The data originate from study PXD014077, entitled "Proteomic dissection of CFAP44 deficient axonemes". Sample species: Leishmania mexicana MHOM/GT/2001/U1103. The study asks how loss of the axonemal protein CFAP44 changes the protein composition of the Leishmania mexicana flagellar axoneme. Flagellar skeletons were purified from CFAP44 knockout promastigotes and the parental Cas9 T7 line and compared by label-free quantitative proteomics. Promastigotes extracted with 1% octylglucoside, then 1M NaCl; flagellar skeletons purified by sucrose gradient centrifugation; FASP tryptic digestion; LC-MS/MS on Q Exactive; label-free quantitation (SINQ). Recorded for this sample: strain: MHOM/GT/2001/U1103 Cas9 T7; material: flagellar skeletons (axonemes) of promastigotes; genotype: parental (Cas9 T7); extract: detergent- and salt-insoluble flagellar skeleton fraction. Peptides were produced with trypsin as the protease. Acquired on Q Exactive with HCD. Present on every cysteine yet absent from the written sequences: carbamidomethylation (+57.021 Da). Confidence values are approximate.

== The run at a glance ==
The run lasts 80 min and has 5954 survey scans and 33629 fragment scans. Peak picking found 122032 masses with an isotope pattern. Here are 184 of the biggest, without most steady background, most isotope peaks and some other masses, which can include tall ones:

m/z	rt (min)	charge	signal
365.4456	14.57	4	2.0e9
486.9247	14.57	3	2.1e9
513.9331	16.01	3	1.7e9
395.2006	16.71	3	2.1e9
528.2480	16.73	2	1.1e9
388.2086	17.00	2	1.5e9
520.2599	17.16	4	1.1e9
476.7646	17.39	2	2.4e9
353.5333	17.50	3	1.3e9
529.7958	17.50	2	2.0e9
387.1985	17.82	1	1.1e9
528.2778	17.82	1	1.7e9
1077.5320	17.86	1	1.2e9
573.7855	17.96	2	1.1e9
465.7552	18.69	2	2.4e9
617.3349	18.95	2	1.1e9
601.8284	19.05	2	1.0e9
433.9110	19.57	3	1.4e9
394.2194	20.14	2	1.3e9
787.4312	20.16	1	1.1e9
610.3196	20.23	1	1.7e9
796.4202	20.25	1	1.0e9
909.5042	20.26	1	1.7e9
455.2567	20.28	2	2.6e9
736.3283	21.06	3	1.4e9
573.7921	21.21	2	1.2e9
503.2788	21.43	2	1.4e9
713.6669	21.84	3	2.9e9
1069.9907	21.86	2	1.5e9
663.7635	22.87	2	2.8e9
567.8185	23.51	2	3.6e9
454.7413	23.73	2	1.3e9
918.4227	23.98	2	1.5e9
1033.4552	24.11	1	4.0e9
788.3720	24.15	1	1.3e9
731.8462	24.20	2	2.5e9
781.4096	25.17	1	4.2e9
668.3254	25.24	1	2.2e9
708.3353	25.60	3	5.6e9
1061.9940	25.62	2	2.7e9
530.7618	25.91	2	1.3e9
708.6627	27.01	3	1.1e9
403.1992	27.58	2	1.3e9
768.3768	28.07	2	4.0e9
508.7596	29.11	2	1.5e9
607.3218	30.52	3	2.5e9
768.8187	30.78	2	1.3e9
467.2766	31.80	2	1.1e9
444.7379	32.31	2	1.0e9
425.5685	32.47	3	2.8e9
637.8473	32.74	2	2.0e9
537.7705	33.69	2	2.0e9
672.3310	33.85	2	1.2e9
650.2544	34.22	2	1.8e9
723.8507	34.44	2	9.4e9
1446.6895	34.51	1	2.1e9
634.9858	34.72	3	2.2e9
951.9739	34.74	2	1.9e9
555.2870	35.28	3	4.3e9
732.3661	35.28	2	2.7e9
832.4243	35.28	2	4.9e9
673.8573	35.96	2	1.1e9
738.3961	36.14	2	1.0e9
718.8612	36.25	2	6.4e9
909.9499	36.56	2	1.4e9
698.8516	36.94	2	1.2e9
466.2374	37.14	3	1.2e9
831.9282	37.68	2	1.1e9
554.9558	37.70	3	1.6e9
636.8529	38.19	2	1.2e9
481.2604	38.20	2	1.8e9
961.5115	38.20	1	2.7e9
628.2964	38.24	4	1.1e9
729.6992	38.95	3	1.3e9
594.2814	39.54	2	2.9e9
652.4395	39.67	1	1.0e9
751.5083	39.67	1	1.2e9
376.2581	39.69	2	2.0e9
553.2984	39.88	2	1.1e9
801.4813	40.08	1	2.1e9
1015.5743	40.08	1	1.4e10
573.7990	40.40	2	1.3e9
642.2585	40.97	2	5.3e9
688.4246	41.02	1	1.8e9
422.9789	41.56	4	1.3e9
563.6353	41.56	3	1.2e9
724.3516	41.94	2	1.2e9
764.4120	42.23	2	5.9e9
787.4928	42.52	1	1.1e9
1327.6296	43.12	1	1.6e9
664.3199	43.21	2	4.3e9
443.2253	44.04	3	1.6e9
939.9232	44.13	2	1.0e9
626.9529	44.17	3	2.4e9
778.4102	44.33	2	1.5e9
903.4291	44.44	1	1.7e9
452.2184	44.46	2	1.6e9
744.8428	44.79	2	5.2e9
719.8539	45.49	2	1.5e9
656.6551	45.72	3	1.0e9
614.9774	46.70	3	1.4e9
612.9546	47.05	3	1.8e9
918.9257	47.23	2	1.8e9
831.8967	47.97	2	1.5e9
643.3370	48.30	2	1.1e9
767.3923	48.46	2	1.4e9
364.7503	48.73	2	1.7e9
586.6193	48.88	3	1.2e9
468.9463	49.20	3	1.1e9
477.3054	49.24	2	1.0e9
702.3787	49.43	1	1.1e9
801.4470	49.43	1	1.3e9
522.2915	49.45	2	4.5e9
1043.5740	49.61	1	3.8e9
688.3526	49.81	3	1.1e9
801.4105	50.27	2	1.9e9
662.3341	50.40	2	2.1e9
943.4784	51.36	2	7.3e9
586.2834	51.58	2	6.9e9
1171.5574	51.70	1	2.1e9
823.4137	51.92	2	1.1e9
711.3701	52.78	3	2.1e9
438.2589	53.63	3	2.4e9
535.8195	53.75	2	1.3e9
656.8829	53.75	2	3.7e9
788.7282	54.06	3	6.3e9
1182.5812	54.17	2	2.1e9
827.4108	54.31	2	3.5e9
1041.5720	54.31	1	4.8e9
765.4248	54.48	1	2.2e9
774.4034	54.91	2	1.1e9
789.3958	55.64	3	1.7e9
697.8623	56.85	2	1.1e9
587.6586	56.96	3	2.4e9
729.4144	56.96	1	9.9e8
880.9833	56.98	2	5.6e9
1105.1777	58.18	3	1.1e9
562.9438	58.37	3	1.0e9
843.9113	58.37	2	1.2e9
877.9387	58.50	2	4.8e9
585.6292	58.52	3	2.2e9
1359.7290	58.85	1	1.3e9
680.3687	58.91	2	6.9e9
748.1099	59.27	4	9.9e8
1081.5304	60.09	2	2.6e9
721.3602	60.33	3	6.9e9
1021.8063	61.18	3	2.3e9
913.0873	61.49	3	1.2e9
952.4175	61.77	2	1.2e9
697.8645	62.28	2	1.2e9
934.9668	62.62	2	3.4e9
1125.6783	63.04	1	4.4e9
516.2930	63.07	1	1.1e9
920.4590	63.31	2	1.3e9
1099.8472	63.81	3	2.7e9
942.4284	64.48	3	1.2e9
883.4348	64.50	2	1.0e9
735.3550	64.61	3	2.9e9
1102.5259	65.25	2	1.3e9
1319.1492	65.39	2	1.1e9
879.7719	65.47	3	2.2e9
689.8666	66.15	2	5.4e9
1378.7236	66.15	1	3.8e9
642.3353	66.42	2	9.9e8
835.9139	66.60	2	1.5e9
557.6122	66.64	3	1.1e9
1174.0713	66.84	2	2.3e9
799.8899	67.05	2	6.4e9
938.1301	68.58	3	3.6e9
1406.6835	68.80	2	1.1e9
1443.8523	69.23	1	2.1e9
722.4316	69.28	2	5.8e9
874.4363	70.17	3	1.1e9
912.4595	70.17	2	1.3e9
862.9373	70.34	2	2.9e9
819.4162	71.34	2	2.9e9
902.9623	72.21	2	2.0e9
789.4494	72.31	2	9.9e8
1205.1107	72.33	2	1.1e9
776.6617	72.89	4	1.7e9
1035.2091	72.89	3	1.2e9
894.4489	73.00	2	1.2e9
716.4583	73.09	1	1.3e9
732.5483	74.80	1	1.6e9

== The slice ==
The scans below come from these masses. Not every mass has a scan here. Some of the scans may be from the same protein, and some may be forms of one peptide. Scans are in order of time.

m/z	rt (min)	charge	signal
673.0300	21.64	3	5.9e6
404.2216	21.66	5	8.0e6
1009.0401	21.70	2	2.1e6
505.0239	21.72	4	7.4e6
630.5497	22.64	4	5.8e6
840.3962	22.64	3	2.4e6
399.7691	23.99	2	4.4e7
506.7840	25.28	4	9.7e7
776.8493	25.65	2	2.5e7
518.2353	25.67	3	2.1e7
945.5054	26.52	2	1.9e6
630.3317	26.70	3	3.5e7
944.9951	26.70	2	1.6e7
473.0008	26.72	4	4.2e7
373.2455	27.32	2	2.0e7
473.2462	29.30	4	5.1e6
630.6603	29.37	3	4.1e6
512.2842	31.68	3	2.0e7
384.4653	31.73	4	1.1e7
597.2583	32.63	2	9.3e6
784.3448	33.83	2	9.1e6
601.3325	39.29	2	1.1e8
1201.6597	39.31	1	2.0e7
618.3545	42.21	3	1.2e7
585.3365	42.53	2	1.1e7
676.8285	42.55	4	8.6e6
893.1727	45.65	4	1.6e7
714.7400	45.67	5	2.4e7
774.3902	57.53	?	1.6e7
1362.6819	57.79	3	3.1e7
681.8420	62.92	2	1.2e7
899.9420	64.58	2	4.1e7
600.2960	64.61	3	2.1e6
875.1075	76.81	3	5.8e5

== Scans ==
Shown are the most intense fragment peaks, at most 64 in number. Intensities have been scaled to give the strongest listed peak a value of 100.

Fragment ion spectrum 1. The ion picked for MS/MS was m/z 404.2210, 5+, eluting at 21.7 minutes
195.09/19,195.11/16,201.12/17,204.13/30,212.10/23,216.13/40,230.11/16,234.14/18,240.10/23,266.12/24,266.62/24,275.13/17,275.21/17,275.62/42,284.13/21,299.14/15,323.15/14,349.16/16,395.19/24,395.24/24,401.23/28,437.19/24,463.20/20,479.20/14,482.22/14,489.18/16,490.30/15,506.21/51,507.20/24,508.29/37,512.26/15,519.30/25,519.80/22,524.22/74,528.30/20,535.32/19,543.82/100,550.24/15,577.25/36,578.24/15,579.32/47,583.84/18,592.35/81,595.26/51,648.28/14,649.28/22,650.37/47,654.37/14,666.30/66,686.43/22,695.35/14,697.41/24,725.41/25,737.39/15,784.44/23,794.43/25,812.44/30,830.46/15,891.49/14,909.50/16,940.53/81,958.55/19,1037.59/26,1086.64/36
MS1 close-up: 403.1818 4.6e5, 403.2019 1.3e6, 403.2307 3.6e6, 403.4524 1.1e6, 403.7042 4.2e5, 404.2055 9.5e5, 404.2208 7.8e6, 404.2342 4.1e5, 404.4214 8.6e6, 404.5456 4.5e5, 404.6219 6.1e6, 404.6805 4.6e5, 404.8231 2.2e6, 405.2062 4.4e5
Explained peaks:
543.82  y10++
592.35  y11++
524.22  b6+
666.30  b8+
595.26  b7+
506.21  b6-H2O+
216.13  int. SK
577.25  b7-H2O+
1086.64  y10+
401.23  int. PFR
437.19  b5+
266.12  b3+
507.20  b6-NH3+
395.24  y11+++
212.10  int. SAA-H2O
686.43  y7+
195.09  int. GH
583.84  y11-NH3++
275.21  y2+
230.11  int. SAA
195.11  int. PP
490.30  y5+
578.24  b7-NH3+
323.15  b4+
648.28  b8-H2O+
654.37  int. PFRPVG
Likeliest peptide: AGHGNSAAAPPPFRPVGASKK
Confidence: 0.99

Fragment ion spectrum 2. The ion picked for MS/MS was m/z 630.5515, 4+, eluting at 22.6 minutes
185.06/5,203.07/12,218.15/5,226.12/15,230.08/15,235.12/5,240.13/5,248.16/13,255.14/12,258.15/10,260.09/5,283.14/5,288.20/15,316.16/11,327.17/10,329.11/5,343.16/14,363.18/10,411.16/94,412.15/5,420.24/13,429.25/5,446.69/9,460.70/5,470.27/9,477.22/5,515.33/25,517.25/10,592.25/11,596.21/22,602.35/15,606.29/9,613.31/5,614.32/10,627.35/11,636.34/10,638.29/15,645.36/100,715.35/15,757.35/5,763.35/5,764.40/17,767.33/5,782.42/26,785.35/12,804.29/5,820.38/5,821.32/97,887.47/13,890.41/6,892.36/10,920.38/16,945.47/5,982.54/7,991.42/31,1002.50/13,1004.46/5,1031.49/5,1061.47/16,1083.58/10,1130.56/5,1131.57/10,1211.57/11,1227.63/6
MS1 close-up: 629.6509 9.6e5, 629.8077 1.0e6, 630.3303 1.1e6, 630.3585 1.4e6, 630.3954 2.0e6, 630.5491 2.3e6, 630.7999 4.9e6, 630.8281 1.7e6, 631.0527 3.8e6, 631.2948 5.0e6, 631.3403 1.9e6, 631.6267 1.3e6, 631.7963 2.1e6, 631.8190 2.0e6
Explained peaks:
645.36  y6+
821.32  b8+
411.16  b8++
991.42  b10+
782.42  y7+
764.40  y7-H2O+
920.38  b9+
715.35  y14++
226.12  b2+
230.08  int. ND
343.16  int. GDVA
420.24  y4+
248.16  y2+
203.07  int. SD
592.25  b5+
1211.57  y24++
627.35  y6-H2O+
258.15  int. AVS
327.17  int. PQT
363.18  b3+
1083.58  y10+
614.32  y12++
1227.63  y12+
235.12  int. HP
240.13  int. AVS-H2O
460.70  b9++
477.22  b4+
804.29  b8-NH3+
185.06  int. SD-H2O
260.09  int. SDG
Likeliest peptide: PQHNDGGDVAVSDGSTSLHPQTATK
Confidence: 0.99

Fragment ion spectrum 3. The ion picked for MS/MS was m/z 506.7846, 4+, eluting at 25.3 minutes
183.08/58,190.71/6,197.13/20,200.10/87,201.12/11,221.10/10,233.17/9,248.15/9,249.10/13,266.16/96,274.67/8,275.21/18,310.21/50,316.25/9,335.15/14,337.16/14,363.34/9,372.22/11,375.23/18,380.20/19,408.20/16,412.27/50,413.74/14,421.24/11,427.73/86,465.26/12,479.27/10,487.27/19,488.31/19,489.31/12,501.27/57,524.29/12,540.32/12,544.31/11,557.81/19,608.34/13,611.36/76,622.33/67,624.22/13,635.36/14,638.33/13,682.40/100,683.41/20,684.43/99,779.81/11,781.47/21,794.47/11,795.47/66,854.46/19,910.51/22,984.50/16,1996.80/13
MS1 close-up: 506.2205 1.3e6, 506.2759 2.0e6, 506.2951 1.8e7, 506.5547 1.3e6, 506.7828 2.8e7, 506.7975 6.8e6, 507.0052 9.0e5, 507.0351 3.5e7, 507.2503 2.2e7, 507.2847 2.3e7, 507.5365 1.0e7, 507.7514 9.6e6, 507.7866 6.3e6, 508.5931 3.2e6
Explained peaks: nothing assigned
Likeliest peptide: unidentified

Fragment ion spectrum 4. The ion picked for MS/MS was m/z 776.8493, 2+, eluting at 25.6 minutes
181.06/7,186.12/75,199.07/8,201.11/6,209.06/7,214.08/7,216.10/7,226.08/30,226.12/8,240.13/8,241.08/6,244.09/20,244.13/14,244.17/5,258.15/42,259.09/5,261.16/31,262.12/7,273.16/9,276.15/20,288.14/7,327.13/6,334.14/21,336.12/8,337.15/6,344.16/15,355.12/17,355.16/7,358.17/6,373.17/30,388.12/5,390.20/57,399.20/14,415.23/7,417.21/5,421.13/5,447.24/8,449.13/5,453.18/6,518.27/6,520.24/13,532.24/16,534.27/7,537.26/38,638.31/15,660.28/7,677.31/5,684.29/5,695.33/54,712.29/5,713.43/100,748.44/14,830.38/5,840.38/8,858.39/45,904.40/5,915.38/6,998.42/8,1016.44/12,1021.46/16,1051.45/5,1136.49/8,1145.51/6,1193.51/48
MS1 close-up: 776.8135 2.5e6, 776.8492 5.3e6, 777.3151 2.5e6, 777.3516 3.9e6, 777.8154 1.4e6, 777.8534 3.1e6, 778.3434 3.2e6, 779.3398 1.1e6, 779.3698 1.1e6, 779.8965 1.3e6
Explained peaks:
186.12  int. GK
390.20  y3+
695.33  y6+
1193.51  y10+
858.39  y7+
258.15  y2-H2O+
537.26  y4+
373.17  y3-NH3+
226.08  int. NE-H2O
276.15  y2+
244.09  int. NE
1021.46  y8+
532.24  b6+
638.31  y5+
399.20  b5-H2O+
520.24  y4-NH3+
1016.44  b10+
273.16  int. SGK
998.42  b10-H2O+
840.38  y7-H2O+
336.12  int. GDY
1136.49  y9+
214.08  b3-H2O+
262.12  int. FN
216.10  int. NE-CO
358.17  int. GKGD
915.38  b9+
417.21  b5+
Likeliest peptide: SSGKGDYYGTFNEK
Confidence: 0.99

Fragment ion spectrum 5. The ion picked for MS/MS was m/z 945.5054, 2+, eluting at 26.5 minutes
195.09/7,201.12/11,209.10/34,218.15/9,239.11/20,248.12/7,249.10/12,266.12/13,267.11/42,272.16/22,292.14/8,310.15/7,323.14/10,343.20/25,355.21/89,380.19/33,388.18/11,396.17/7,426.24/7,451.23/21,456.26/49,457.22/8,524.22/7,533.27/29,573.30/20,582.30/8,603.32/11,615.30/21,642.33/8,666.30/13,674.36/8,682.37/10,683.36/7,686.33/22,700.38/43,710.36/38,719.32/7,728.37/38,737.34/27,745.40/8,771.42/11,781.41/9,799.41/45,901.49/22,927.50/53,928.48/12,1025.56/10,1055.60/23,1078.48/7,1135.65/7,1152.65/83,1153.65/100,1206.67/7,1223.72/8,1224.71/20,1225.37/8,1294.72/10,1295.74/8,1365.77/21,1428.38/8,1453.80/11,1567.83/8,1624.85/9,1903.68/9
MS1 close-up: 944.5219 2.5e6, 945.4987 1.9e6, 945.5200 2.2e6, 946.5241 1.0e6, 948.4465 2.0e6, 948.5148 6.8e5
Explained peaks:
1153.65  y11+ isotope
1152.65  y11+
737.34  b9+
1055.60  y10+
1365.77  y14+
266.12  b3+
666.30  b8+
1294.72  y13+
323.14  b4+
457.22  b11-H2O++
1206.67  y12-NH3+
719.32  b9-H2O+
524.22  b6+
248.12  b3-H2O+
Likeliest peptide: AGHGNSAAAPPPFRPVGASK isolated at M+1
Confidence: 0.85

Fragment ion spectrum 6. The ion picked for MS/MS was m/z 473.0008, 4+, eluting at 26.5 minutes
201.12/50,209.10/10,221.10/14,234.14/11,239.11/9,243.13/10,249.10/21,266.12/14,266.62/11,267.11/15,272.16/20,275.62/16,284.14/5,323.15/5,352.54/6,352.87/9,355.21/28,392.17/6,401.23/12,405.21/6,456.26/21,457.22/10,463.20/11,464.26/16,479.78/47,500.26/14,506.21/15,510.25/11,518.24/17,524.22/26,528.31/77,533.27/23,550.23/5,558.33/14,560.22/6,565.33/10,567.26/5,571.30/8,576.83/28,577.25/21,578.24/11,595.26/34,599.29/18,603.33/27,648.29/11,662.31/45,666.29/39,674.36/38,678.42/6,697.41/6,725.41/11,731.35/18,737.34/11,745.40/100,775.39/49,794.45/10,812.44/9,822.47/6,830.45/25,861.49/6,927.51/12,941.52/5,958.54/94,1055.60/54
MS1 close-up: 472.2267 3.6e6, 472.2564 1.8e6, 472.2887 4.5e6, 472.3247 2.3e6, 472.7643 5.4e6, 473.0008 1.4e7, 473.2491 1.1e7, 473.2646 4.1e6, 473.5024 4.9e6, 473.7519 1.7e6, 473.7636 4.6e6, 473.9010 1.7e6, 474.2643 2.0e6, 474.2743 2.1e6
Against scan 1, this peptide measures about 128.09 Da lighter. Shared peaks include that scan's b3+, b4+, b6+, b7+ and b8+. Moved by the same mass, divided by the ion's charge: that scan's y7+ to 558.33 (y6+ here), y10+ to 958.54 (y9+ here), y10++ to 479.78 (y9++ here), y11++ to 528.31 (y10++ here), y11+++ to 352.54 (y10+++ here).
Explained peaks:
958.54  y9+
528.31  y10++
1055.60  y10+
479.78  y9++
666.29  b8+
595.26  b7+
576.83  y11++
524.22  b6+
577.25  b7-H2O+
506.21  b6-H2O+
558.33  y6+
266.12  b3+
401.23  int. PFR
737.34  b9+
578.24  b7-NH3+
648.29  b8-H2O+
234.14  y2+
457.22  b11-H2O++
812.44  y17++
352.54  y10+++
861.49  y8+
323.15  b4+
941.52  y9-NH3+
567.26  a7+
Likeliest peptide: AGHGNSAAAPPPFRPVGASK
Confidence: 0.99

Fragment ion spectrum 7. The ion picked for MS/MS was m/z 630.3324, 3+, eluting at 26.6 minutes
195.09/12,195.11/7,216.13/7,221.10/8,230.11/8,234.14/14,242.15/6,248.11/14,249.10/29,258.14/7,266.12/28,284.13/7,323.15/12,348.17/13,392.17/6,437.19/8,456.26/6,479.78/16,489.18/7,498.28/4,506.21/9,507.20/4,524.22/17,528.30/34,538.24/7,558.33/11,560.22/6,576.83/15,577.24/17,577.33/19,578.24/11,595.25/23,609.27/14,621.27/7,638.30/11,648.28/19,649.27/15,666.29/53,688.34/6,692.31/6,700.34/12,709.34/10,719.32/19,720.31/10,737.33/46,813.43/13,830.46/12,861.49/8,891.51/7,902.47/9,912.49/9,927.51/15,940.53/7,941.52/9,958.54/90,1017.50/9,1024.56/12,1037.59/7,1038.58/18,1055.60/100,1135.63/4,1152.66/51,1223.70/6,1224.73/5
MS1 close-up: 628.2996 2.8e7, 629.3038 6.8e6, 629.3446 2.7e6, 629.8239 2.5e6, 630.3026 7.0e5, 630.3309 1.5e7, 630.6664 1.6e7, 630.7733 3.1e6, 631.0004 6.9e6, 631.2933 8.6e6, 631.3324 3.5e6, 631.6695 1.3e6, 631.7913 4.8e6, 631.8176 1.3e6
The same neutral mass as scan 6, at another charge and at about the same time. The peaks in common include scan 6's y2+, y6+, y8+, y9+, y9++, y10+, y10++ and y11++.
Explained peaks:
1055.60  y10+
958.54  y9+
666.29  b8+
1152.66  y11+
737.33  b9+
528.30  y10++
266.12  b3+
595.25  b7+
577.33  y11++ isotope
648.28  b8-H2O+
719.32  b9-H2O+
1038.58  y10-NH3+
524.22  b6+
577.24  b7-H2O+
479.78  y9++
576.83  y11++
649.27  b8-NH3+
234.14  y2+
248.11  b3-H2O+
323.15  b4+
195.09  int. GH
558.33  y6+
638.30  a8+
709.34  a9+
720.31  b9-NH3+
941.52  y9-NH3+
506.21  b6-H2O+
230.11  int. SAA
861.49  y8+
437.19  b5+
195.11  int. PP
940.53  y9-H2O+
1037.59  y10-H2O+
216.13  y2-H2O+
1223.70  y12+
507.20  b6-NH3+
1135.63  y11-NH3+
498.28  int. PPFR
Likeliest peptide: AGHGNSAAAPPPFRPVGASK
Confidence: 0.99

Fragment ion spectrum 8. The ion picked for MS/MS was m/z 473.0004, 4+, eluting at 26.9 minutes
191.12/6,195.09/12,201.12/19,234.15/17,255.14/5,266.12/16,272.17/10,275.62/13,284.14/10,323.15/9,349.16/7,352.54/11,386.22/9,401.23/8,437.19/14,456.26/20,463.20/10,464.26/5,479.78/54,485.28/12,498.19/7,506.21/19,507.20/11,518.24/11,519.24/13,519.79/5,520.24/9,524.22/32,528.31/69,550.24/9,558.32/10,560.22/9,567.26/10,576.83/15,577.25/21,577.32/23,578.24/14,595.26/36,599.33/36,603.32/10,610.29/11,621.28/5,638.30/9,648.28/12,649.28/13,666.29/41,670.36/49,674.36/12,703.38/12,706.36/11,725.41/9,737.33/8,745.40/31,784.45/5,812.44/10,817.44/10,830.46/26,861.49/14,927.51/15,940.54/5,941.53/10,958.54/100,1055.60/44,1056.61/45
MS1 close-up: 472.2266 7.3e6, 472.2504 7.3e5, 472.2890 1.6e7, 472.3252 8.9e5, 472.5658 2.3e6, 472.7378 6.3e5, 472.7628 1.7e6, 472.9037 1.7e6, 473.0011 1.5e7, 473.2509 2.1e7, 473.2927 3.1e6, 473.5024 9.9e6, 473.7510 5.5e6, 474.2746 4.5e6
The same precursor as scan 6 and at about the same time. The peaks in common include that scan's y8+, y9+, y9++, y10+, y10++, y10+++, y11++ and y17++.
Explained peaks:
958.54  y9+
528.31  y10++
479.78  y9++
1056.61  y10+ isotope
1055.60  y10+
666.29  b8+
595.26  b7+
524.22  b6+
577.25  b7-H2O+
506.21  b6-H2O+
234.15  y2+
266.12  b3+
576.83  y11++
861.49  y8+
437.19  b5+
195.09  int. GH
648.28  b8-H2O+
352.54  y10+++
706.36  b15-NH3++
941.53  y9-NH3+
567.26  a7+
558.32  y6+
812.44  y17++
638.30  a8+
323.15  b4+
401.23  int. PFR
737.33  b9+
519.79  y10-NH3++
940.54  y9-H2O+
Likeliest peptide: AGHGNSAAAPPPFRPVGASK
Confidence: 0.99

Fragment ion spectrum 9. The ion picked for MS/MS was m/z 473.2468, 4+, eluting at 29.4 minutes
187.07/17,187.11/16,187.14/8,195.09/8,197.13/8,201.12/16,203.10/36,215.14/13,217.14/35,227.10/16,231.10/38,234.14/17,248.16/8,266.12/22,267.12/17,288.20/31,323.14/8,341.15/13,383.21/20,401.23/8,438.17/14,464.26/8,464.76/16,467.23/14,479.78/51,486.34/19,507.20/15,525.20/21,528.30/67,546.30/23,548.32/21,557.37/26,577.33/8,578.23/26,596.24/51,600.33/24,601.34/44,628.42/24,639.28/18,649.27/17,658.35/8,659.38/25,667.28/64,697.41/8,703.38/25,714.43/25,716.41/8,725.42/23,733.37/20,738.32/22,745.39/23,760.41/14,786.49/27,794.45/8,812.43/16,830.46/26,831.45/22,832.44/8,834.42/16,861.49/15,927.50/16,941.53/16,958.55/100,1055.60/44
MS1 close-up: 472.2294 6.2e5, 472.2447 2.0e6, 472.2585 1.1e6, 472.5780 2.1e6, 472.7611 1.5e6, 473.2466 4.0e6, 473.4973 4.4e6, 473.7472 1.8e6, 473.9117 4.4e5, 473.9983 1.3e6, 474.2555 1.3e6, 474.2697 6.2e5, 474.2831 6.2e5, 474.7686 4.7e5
Compared with scan 7, this peptide measures about 0.98 Da heavier. Recurring here: that scan's b3+, b4+, y2+, y8+, y9+, y9++, y10+ and y10++. Shifted by that mass: scan 7's b5+ to 438.17, b6+ to 525.20, b7+ to 596.24, b8+ to 667.28, b9+ to 738.32.
Explained peaks:
958.55  y9+
528.30  y10++
667.28  b8+
596.24  b7+
479.78  y9++
1055.60  y10+
578.23  b7-H2O+
714.43  y7+
266.12  b3+
738.32  b9+
525.20  b6+
639.28  a8+
234.14  y2+
649.27  b8-H2O+
941.53  y9-NH3+
861.49  y8+
507.20  b6-H2O+
438.17  b5+
323.14  b4+
195.09  int. GH
401.23  int. PFR
197.13  int. PV
Likeliest peptide: AGHGN(deam)SAAAPPPFRPVGASK
Confidence: 0.98

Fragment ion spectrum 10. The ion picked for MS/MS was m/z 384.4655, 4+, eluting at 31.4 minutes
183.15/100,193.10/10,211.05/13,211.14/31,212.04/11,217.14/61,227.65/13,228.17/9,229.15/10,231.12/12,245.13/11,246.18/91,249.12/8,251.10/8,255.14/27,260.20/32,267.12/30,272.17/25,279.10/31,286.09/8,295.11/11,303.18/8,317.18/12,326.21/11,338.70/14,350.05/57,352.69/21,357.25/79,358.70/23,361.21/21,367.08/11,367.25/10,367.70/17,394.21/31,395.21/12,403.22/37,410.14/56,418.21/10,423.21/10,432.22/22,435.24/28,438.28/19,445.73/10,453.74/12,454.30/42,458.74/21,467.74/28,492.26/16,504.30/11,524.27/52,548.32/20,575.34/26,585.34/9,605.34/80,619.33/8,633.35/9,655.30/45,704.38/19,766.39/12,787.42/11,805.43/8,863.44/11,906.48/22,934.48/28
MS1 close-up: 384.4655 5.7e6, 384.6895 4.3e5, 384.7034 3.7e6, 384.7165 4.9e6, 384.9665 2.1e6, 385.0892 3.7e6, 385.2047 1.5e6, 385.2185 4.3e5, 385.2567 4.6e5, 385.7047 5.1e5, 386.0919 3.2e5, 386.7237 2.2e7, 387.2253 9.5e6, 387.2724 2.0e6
Explained peaks:
357.25  y3+
454.30  y4+
403.22  b7++
260.20  y2+
394.21  b7-H2O++
467.74  b8++
934.48  b8+
575.34  b5+
906.48  a8+
352.69  b6++
458.74  b8-H2O++
438.28  b4+
704.38  b6+
227.65  y4++
504.30  int. PIRH
787.42  b7-H2O+
367.25  int. PIR
633.35  int. PIRHE
805.43  b7+
Likeliest peptide: APIRHETEFPPIK
Confidence: 0.99

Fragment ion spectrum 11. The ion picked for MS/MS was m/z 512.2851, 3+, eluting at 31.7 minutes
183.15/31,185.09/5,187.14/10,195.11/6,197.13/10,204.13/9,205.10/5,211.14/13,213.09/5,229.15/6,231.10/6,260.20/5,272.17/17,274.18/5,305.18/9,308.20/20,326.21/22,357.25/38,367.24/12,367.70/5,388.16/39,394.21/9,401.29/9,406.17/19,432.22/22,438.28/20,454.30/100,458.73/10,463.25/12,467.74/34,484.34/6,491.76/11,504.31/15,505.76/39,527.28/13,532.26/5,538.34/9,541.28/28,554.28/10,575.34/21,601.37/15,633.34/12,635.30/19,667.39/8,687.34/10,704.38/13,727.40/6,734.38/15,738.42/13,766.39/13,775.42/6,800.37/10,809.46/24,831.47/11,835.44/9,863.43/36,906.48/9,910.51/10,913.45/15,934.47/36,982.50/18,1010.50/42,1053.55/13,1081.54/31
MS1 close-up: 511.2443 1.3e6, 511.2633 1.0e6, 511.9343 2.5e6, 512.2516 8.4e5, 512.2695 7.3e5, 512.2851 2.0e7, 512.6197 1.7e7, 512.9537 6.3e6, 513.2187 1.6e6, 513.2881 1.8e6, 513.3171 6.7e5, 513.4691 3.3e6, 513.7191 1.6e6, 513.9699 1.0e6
Same neutral mass as scan 10, at another charge and at about the same time. Shared peaks include scan 10's b4+, b5+, b6+, b8+, b8++, y2+, y3+ and y4+.
Explained peaks:
454.30  y4+
357.25  y3+
934.47  b8+
467.74  b8++
1081.54  b9+
541.28  b9++
575.34  b5+
308.20  int. PPI
438.28  b4+
601.37  y5+
504.31  int. PIRH
704.38  b6+
1053.55  a9+
367.24  int. PIR
633.34  int. PIRHE
831.47  y7+
458.73  b8-H2O++
394.21  b7-H2O++
906.48  a8+
260.20  y2+
532.26  b9-H2O++
Likeliest peptide: APIRHETEFPPIK
Confidence: 0.99

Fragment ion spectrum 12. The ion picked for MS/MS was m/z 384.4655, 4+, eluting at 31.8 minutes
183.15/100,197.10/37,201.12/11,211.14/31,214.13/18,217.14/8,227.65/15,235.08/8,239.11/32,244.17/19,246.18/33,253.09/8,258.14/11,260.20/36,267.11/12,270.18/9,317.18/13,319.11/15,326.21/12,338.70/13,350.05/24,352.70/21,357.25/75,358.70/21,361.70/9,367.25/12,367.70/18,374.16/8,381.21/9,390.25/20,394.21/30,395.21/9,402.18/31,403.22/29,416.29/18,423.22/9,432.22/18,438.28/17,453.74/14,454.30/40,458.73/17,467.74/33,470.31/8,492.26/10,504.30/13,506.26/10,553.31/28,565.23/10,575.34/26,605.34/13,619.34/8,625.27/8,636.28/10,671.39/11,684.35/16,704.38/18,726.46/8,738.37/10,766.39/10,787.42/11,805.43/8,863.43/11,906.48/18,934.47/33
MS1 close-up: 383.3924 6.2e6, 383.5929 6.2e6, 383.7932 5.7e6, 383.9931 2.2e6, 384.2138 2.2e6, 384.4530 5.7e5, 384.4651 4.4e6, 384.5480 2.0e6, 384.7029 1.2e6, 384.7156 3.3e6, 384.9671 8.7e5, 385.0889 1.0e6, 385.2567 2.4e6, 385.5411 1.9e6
Same precursor as scan 10 and at about the same time. Shared peaks include that scan's b7+, b7++, b8+, b8++, y2+, y3+, y4+ and y4++.
Explained peaks:
357.25  y3+
454.30  y4+
260.20  y2+
467.74  b8++
934.47  b8+
394.21  b7-H2O++
403.22  b7++
575.34  b5+
352.70  b6++
906.48  a8+
704.38  b6+
458.73  b8-H2O++
438.28  b4+
227.65  y4++
504.30  int. PIRH
367.25  int. PIR
787.42  b7-H2O+
805.43  b7+
Likeliest peptide: APIRHETEFPPIK
Confidence: 0.99

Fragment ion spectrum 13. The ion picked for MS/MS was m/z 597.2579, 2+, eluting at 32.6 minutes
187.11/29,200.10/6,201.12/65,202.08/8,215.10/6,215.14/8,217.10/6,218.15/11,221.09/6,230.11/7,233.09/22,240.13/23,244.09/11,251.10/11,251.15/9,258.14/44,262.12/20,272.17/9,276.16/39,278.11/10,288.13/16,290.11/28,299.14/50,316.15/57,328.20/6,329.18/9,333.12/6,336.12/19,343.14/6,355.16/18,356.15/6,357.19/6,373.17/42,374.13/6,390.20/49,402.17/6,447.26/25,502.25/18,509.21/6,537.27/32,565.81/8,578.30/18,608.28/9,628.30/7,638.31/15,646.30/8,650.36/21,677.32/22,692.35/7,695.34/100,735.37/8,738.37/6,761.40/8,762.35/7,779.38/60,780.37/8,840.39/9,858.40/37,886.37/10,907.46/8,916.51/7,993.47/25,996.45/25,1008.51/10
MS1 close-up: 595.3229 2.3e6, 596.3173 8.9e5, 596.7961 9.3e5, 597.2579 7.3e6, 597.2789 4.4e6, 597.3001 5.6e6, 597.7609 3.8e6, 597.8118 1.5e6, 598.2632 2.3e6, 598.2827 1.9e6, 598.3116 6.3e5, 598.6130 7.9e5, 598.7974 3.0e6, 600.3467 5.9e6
Relative to scan 4, this peptide measures about 359.18 Da lighter. Shared peaks include scan 4's y2+, y3+, y4+, y6+ and y7+.
Explained peaks:
695.34  y6+
390.20  y3+
258.14  y2-H2O+
373.17  y3-NH3+
276.16  y2+
858.40  y7+
537.27  y4+
677.32  y6-H2O+
336.12  b3+
840.39  y7-H2O+
Likeliest peptide: GDYYGTFNEK
Confidence: 0.99

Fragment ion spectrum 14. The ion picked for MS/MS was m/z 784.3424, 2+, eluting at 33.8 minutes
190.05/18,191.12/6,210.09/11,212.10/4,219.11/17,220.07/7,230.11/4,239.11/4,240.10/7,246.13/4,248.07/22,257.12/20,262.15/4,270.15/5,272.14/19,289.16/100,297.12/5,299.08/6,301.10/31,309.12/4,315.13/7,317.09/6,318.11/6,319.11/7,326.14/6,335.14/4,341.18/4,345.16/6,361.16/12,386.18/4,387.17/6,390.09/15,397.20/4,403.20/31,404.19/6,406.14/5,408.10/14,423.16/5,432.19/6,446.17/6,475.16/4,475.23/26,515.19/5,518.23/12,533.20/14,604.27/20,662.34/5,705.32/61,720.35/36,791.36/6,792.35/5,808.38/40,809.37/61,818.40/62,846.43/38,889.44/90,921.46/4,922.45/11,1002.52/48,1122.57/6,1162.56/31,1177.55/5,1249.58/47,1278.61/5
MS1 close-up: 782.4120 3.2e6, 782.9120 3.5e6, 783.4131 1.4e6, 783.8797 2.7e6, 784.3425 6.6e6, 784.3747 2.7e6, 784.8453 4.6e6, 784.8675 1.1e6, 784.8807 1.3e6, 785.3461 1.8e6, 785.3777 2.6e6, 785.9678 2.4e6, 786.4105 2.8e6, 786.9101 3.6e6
Explained peaks:
289.16  y2+
889.44  y8+
818.40  y7+
705.32  y6+
1002.52  y9+
1249.58  y11+
301.10  b3-H2O+
1162.56  y10+
475.23  y4+
248.07  int. SC
604.27  y5+
272.14  y2-NH3+
390.09  int. CSC-H2O
408.10  int. CSC
361.16  int. SCL
319.11  b3+
220.07  int. SC-CO
345.16  int. CLA
432.19  int. SCLA
404.19  y3+
406.14  b4+
386.18  y3-H2O+
Likeliest peptide: ASCSCLALTEADNR
Confidence: 0.99

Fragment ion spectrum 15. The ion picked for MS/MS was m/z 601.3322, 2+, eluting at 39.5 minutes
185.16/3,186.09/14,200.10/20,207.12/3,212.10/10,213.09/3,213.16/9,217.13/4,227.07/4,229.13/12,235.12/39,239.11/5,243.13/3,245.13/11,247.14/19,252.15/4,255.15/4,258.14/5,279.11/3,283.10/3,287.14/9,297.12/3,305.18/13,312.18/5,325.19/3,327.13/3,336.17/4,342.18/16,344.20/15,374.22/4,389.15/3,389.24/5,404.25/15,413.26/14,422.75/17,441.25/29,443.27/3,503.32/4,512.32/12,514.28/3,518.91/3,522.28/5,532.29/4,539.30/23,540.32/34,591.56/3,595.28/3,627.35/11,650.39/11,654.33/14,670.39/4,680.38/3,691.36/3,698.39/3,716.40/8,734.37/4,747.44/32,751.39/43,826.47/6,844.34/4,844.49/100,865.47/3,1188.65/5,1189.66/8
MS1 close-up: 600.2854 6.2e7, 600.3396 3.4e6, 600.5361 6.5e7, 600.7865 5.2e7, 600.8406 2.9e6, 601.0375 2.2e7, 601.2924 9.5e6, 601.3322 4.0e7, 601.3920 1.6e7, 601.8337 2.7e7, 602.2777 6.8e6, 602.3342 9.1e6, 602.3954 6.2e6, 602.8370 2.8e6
Explained peaks:
844.49  y8+
540.32  int. PPFVV
747.44  y7+
441.25  int. PPFV
422.75  y8++
342.18  int. PPF
404.25  y4+
344.20  int. PFV
305.18  y3+
627.35  int. PPFVVS
650.39  y6+
212.10  b3-H2O+
287.14  int. TGQ
258.14  int. VSA
503.32  y5+
374.22  y7++
443.27  int. PFVV
Likeliest peptide: ATGQPPFVVSAK
Confidence: 0.98
Probably mixed in: AAGMEDGQDPHTPVQLPDNLHR [z=4] - b3+ 200.10, y2+ 312.18, y4+ 539.30, y5+ 654.33, y6+ 751.39, y10+ 1188.65

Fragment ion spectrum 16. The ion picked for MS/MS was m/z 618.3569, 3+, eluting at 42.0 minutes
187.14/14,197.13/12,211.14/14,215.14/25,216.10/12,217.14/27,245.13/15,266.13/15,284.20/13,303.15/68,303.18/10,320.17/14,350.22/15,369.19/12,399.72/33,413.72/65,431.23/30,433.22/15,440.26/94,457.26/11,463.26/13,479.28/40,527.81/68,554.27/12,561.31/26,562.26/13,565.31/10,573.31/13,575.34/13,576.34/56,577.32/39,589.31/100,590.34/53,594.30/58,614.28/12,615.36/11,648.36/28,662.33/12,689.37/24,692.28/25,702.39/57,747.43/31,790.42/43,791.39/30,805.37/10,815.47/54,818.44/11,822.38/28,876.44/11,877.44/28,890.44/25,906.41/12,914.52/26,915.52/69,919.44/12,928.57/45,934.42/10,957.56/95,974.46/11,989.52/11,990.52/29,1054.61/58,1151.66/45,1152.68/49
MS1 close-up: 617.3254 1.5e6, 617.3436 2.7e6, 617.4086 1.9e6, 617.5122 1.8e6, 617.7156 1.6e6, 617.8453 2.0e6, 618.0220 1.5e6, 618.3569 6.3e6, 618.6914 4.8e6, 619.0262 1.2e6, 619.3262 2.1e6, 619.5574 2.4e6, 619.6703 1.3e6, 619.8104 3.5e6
Explained peaks:
957.56  y9+
440.26  y4+
527.81  y10++
1054.61  y10+
576.34  y11++
1151.66  y11+
479.28  y9++
577.32  y5+
747.43  y7+
648.36  y6+
284.20  b3+
615.36  int. PPLVAH
Likeliest peptide: AVLTTSQPPPLVAHPPAR isolated at M+1
Confidence: 0.90

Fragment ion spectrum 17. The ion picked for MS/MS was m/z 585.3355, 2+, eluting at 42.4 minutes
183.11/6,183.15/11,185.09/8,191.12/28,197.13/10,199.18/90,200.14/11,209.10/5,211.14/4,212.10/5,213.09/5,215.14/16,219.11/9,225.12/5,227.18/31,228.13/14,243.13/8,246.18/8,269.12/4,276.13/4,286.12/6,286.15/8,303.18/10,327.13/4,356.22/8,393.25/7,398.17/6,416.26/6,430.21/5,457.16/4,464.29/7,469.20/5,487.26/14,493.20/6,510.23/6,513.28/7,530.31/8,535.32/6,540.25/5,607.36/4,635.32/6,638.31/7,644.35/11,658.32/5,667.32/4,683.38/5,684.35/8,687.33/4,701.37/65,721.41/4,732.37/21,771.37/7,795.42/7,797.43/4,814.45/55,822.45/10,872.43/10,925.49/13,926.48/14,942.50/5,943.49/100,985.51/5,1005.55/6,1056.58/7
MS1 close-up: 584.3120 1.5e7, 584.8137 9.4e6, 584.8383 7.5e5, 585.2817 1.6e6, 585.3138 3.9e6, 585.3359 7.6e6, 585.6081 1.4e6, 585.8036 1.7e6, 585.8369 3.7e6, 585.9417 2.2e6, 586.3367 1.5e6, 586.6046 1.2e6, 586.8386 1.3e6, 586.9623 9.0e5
Explained peaks:
943.49  y8+
199.18  a2+
701.37  y6+
814.45  y7+
227.18  b2+
215.14  int. IE-CO
228.13  int. NL
925.49  y8-H2O+
644.35  y5+
200.14  int. NL-CO
303.18  y2+
684.35  y6-NH3+
356.22  b3+
286.15  y2-NH3+
243.13  int. IE
530.31  y4+
1056.58  y9+
513.28  y4-NH3+
286.12  int. GNN
416.26  y3+
225.12  int. IE-H2O
797.43  y7-NH3+
Likeliest peptide: LIELGNNLQR
Confidence: 0.99

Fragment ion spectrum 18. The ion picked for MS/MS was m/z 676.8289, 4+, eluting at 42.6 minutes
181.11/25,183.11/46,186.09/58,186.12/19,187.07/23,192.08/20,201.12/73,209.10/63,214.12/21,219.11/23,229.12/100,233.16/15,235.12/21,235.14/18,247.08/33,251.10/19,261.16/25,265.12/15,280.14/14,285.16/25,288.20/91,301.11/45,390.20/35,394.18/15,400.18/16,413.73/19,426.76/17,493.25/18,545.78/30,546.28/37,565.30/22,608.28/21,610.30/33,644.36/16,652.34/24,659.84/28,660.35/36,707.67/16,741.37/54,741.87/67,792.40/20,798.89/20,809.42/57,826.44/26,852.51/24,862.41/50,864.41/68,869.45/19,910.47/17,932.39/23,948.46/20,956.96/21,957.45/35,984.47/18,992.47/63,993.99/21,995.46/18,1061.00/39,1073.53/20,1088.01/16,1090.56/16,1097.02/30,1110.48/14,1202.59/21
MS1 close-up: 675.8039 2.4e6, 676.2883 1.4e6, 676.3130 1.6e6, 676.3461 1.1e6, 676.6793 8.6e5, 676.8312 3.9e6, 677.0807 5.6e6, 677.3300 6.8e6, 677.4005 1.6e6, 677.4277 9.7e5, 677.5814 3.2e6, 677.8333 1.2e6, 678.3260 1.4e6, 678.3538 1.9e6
Explained peaks:
229.12  b2+
201.12  a2+
864.41  y22+++
741.87  y11++ isotope
992.47  y16++
209.10  int. AH
186.09  int. AN
809.42  y6-NH3+
741.37  y11++
301.11  int. DAN
1061.00  y17++
546.28  y8++ isotope
610.30  y9++
545.78  y8++
659.84  y10++
826.44  y6+
285.16  int. ANV
181.11  int. AH-CO
187.07  int. DA
565.30  y4-NH3+
956.96  y15++
214.12  int. NV
1202.59  y9-NH3+
798.89  y12++
792.40  b8+
1073.53  y8-NH3+
413.73  y6++
186.12  int. NV-CO
910.47  y7-NH3+
1090.56  y8+
400.18  int. DANV
1088.01  y18-NH3++
707.67  y17+++
394.18  int. AHAN
265.12  int. YT
280.14  int. AHA
Likeliest peptide: LDANVAHANTTDYVEYTPFNHRR
Confidence: 0.99

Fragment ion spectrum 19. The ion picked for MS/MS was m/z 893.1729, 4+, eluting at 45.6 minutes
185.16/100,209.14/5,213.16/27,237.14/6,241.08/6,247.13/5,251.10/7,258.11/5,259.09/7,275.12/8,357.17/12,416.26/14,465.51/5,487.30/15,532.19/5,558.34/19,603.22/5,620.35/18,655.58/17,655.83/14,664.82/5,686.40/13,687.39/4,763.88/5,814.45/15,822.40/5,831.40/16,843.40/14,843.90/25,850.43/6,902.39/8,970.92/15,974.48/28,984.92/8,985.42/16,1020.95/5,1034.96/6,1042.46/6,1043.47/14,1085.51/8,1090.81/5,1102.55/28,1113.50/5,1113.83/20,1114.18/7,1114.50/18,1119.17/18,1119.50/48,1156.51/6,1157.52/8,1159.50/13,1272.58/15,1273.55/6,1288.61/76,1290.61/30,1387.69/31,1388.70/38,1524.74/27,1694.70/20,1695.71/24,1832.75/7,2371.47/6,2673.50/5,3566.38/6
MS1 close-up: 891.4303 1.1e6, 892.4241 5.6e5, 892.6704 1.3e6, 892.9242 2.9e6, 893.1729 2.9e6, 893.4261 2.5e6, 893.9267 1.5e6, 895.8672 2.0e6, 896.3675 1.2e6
Explained peaks:
185.16  a2+
1288.61  y10+
1119.50  y27+++ isotope
1388.70  y11+ isotope
1387.69  y11+
974.48  y8+
213.16  b2+
1524.74  y12+
558.34  y5+
1119.17  y27+++
831.40  y13++
487.30  y4+
814.45  y7+
416.26  y3+
686.40  y6+
275.12  int. HH
1085.51  y9-NH3+
259.09  int. EE
237.14  int. HV
1042.46  y16++
241.08  int. EE-H2O
209.14  int. HV-CO
247.13  int. HH-CO
Likeliest peptide: VISTEENREANQLFCDHHVWQCQQAALQR isolated at M+2
Confidence: 0.75
Alternatives: VISTEEN(deam)REANQLFCDHHVWQCQQAALQR isolated at M+1 (0.05)
The 1 Da shift has two readings: isotope or deamidation.

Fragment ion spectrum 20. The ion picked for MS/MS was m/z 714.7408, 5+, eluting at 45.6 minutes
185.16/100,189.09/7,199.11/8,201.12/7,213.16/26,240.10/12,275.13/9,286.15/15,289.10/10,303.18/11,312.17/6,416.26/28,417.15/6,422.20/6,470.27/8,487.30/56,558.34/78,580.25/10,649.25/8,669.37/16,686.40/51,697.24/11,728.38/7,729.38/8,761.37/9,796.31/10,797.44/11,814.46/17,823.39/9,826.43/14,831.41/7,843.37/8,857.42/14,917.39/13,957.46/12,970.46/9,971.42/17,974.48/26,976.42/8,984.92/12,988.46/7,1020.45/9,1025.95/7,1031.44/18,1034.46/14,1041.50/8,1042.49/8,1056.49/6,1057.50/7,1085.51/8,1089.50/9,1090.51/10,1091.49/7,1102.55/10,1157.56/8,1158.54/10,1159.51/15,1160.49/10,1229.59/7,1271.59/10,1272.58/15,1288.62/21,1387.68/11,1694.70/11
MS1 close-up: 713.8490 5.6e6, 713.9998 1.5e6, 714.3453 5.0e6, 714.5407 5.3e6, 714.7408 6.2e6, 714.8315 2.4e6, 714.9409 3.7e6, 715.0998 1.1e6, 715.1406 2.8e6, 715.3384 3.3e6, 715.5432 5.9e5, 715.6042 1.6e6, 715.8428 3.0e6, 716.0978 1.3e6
Explained peaks:
185.16  a2+
558.34  y5+
487.30  y4+
686.40  y6+
416.26  y3+
213.16  b2+
974.48  y8+
1288.62  y10+
814.46  y7+
669.37  y6-NH3+
286.15  y2-NH3+
1272.58  y10-NH3+ isotope
957.46  y8-NH3+
303.18  y2+
1387.68  y11+
1102.55  y9+
1271.59  y10-NH3+
289.10  int. QC
275.13  int. HH
1085.51  y9-NH3+
470.27  y4-NH3+
201.12  int. IS
831.41  y13++
189.09  int. ST
1056.49  y25+++
417.15  int. QCQ
Likeliest peptide: VISTEENREANQLFCDHHVWQCQQAALQR isolated at M+2
Confidence: 0.80
Alternatives: VISTEENREAN(deam)QLFCDHHVWQCQQAALQR isolated at M+1 (0.10); VISTEEN(deam)REANQLFCDHHVWQCQQAALQR isolated at M+1 (0.05)
The 1 Da shift has two readings: isotope or deamidation.

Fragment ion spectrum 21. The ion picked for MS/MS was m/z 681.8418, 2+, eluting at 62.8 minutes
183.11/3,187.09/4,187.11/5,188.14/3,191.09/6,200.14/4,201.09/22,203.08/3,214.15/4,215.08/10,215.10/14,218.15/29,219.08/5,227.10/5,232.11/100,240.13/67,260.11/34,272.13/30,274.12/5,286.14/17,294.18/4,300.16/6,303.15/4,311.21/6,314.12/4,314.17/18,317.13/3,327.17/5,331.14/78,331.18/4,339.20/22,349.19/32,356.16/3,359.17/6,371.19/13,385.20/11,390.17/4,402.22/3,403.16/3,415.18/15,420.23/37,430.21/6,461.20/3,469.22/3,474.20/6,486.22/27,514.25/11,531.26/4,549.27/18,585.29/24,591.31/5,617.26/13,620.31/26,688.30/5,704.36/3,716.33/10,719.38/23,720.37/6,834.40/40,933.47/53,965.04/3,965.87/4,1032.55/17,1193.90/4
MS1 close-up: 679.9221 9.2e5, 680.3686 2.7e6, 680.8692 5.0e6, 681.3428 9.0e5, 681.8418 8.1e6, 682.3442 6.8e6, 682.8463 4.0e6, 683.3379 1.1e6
Explained peaks:
331.14  b3+
933.47  y9+
834.40  y8+
420.23  y4+
349.19  y3+
272.13  int. AEA
218.15  y2+
620.31  y6+
719.38  y7+
314.17  int. VVD
549.27  y5+
1032.55  y10+
286.14  int. DVA
415.18  int. DVAE
371.19  int. VAEA
474.20  int. CVVD
300.16  int. VAE
430.21  b4+
359.17  int. CVV
274.12  int. AMA
331.18  y3-H2O+
531.26  y5-H2O+
200.14  y2-H2O+
303.15  a3+
403.16  int. AEAM
402.22  y4-H2O+
Likeliest peptide: GLCVVDVAEAMAK
Confidence: 0.99

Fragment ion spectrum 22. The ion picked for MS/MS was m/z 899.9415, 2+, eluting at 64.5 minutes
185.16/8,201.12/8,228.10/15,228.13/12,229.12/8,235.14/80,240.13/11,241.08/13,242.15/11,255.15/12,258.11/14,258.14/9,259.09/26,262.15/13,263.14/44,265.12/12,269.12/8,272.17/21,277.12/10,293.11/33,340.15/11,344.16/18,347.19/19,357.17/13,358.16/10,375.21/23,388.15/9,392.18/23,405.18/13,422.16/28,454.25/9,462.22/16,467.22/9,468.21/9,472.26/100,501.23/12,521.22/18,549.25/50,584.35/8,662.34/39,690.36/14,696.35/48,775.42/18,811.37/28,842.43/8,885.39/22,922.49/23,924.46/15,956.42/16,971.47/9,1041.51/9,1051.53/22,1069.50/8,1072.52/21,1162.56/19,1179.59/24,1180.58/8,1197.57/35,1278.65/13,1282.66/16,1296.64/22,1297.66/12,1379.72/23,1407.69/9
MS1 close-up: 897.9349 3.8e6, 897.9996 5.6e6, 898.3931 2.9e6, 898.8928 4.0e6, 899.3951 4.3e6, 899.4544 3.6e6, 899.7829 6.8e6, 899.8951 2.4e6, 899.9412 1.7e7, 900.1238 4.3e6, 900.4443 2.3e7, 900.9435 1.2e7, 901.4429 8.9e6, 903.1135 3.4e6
Explained peaks:
235.14  a2+
549.25  y5+
263.14  b2+
662.34  y6+
422.16  int. YEE
1179.59  y10+
922.49  y8+
392.18  b3+
1051.53  y9+
347.19  y3+
1162.56  y10-NH3+
521.22  b4+
775.42  y7+
462.22  y4+
405.18  int. QEF
357.17  int. EVQ
1278.65  y11+
340.15  int. EEV-H2O
358.16  int. EEV
258.14  y2-H2O+
1407.69  y12+
Likeliest peptide: VYEEVQEFLLSDAEK
Confidence: 0.99
Probably mixed in: ERPANAMDALGAASNQLLSGSAVPPMK [z=3] - y3+ 375.21, y4+ 472.26, b8+ 885.39, b9+ 956.42, b10+ 1069.50, b12+ 1197.57

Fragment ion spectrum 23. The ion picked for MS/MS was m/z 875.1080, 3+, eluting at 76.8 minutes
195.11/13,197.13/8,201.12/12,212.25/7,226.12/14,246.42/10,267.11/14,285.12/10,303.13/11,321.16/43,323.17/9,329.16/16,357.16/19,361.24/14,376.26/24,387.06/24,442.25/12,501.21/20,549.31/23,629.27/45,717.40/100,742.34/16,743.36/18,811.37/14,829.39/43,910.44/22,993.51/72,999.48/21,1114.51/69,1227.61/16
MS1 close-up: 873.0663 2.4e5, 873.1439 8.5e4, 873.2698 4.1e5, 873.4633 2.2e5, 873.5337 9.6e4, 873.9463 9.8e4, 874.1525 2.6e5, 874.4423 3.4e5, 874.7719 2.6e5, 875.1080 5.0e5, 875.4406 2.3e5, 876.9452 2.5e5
Explained peaks: nothing assigned
Likeliest peptide: no reliable match
Some peaks fit a peptide that may have been co-isolated: AYHEQLSVADITNSVFEPAGMLTK [z=3] - y3+ 361.24, b4+ 501.21, y5+ 549.31, b5+ 629.27, y7+ 717.40, y9+ 993.51, b10+ 1114.51

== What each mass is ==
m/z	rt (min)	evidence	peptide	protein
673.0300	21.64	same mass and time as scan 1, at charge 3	AGHGNSAAAPPPFRPVGASKK	Cilia-and flagella-associated protein 96 (E9AMM0)
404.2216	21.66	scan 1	AGHGNSAAAPPPFRPVGASKK	Cilia-and flagella-associated protein 96 (E9AMM0)
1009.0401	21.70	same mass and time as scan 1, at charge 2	AGHGNSAAAPPPFRPVGASKK	Cilia-and flagella-associated protein 96 (E9AMM0)
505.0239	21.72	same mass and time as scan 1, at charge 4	AGHGNSAAAPPPFRPVGASKK	Cilia-and flagella-associated protein 96 (E9AMM0)
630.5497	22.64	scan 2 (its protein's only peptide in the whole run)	PQHNDGGDVAVSDGSTSLHPQTATK	Hydrolase-like protein (E9AR77) (rests on one peptide)
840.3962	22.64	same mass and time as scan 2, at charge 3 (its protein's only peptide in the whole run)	PQHNDGGDVAVSDGSTSLHPQTATK	Hydrolase-like protein (E9AR77) (rests on one peptide)
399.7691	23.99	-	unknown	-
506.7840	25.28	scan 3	unknown	-
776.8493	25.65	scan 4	SSGKGDYYGTFNEK	Cilia-and flagella-associated protein 96 (E9AMM0)
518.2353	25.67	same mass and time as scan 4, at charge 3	SSGKGDYYGTFNEK	Cilia-and flagella-associated protein 96 (E9AMM0)
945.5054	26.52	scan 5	AGHGNSAAAPPPFRPVGASK isolated at M+1	Cilia-and flagella-associated protein 96 (E9AMM0)
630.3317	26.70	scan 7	AGHGNSAAAPPPFRPVGASK	Cilia-and flagella-associated protein 96 (E9AMM0)
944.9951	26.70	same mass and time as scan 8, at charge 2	AGHGNSAAAPPPFRPVGASK	Cilia-and flagella-associated protein 96 (E9AMM0)
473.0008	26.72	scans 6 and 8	AGHGNSAAAPPPFRPVGASK	Cilia-and flagella-associated protein 96 (E9AMM0)
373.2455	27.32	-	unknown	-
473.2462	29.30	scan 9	AGHGN(deam)SAAAPPPFRPVGASK	Cilia-and flagella-associated protein 96 (E9AMM0)
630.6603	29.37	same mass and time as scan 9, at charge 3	AGHGN(deam)SAAAPPPFRPVGASK	Cilia-and flagella-associated protein 96 (E9AMM0)
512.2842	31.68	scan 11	APIRHETEFPPIK	Cilia-and flagella-associated protein 96 (E9AMM0)
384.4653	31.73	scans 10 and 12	APIRHETEFPPIK	Cilia-and flagella-associated protein 96 (E9AMM0)
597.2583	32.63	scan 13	GDYYGTFNEK	Cilia-and flagella-associated protein 96 (E9AMM0)
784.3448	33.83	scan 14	ASCSCLALTEADNR	Uncharacterized protein (E9ASC9)
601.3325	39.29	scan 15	ATGQPPFVVSAK	Cilia-and flagella-associated protein 96 (E9AMM0)
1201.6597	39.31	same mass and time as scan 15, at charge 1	ATGQPPFVVSAK	Cilia-and flagella-associated protein 96 (E9AMM0)
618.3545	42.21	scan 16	AVLTTSQPPPLVAHPPAR isolated at M+1	Uncharacterized protein (E9ASC9)
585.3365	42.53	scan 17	LIELGNNLQR	Uncharacterized protein (E9ASC9)
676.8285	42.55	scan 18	LDANVAHANTTDYVEYTPFNHRR	Farnesyl pyrophosphate synthase (E9AVW8)
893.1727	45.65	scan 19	VISTEENREANQLFCDHHVWQCQQAALQR isolated at M+2 (uncertain)	Uncharacterized protein (E9ASC9)
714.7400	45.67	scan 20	VISTEENREANQLFCDHHVWQCQQAALQR isolated at M+2 (uncertain)	Uncharacterized protein (E9ASC9)
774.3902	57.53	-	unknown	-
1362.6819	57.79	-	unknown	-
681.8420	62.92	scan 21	GLCVVDVAEAMAK	Farnesyl pyrophosphate synthase (E9AVW8)
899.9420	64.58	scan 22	VYEEVQEFLLSDAEK	Farnesyl pyrophosphate synthase (E9AVW8)
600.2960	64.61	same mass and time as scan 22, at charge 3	VYEEVQEFLLSDAEK	Farnesyl pyrophosphate synthase (E9AVW8)
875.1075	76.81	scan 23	unknown	-

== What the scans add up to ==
- Scans 1, 4, 5, 6, 7, 8, 9, 10, 11, 12, 13 and 15: 6 peptides of Cilia-and flagella-associated protein 96 (LMXM_09_0210, E9AMM0). These scans cover residues 23-34 and 75-122 of its 305 residues.
- Scans 14, 16, 17, 19 and 20: 4 peptides of Uncharacterized protein (LMXM_36_0110, E9ASC9). These scans cover residues 87-104, 219-232, 251-260 and 452-480 of its 916 residues.
- Scans 18, 21 and 22: 3 peptides of Farnesyl pyrophosphate synthase (LMXM_22_1360, E9AVW8). These scans cover residues 10-24, 52-64 and 180-202 of its 362 residues.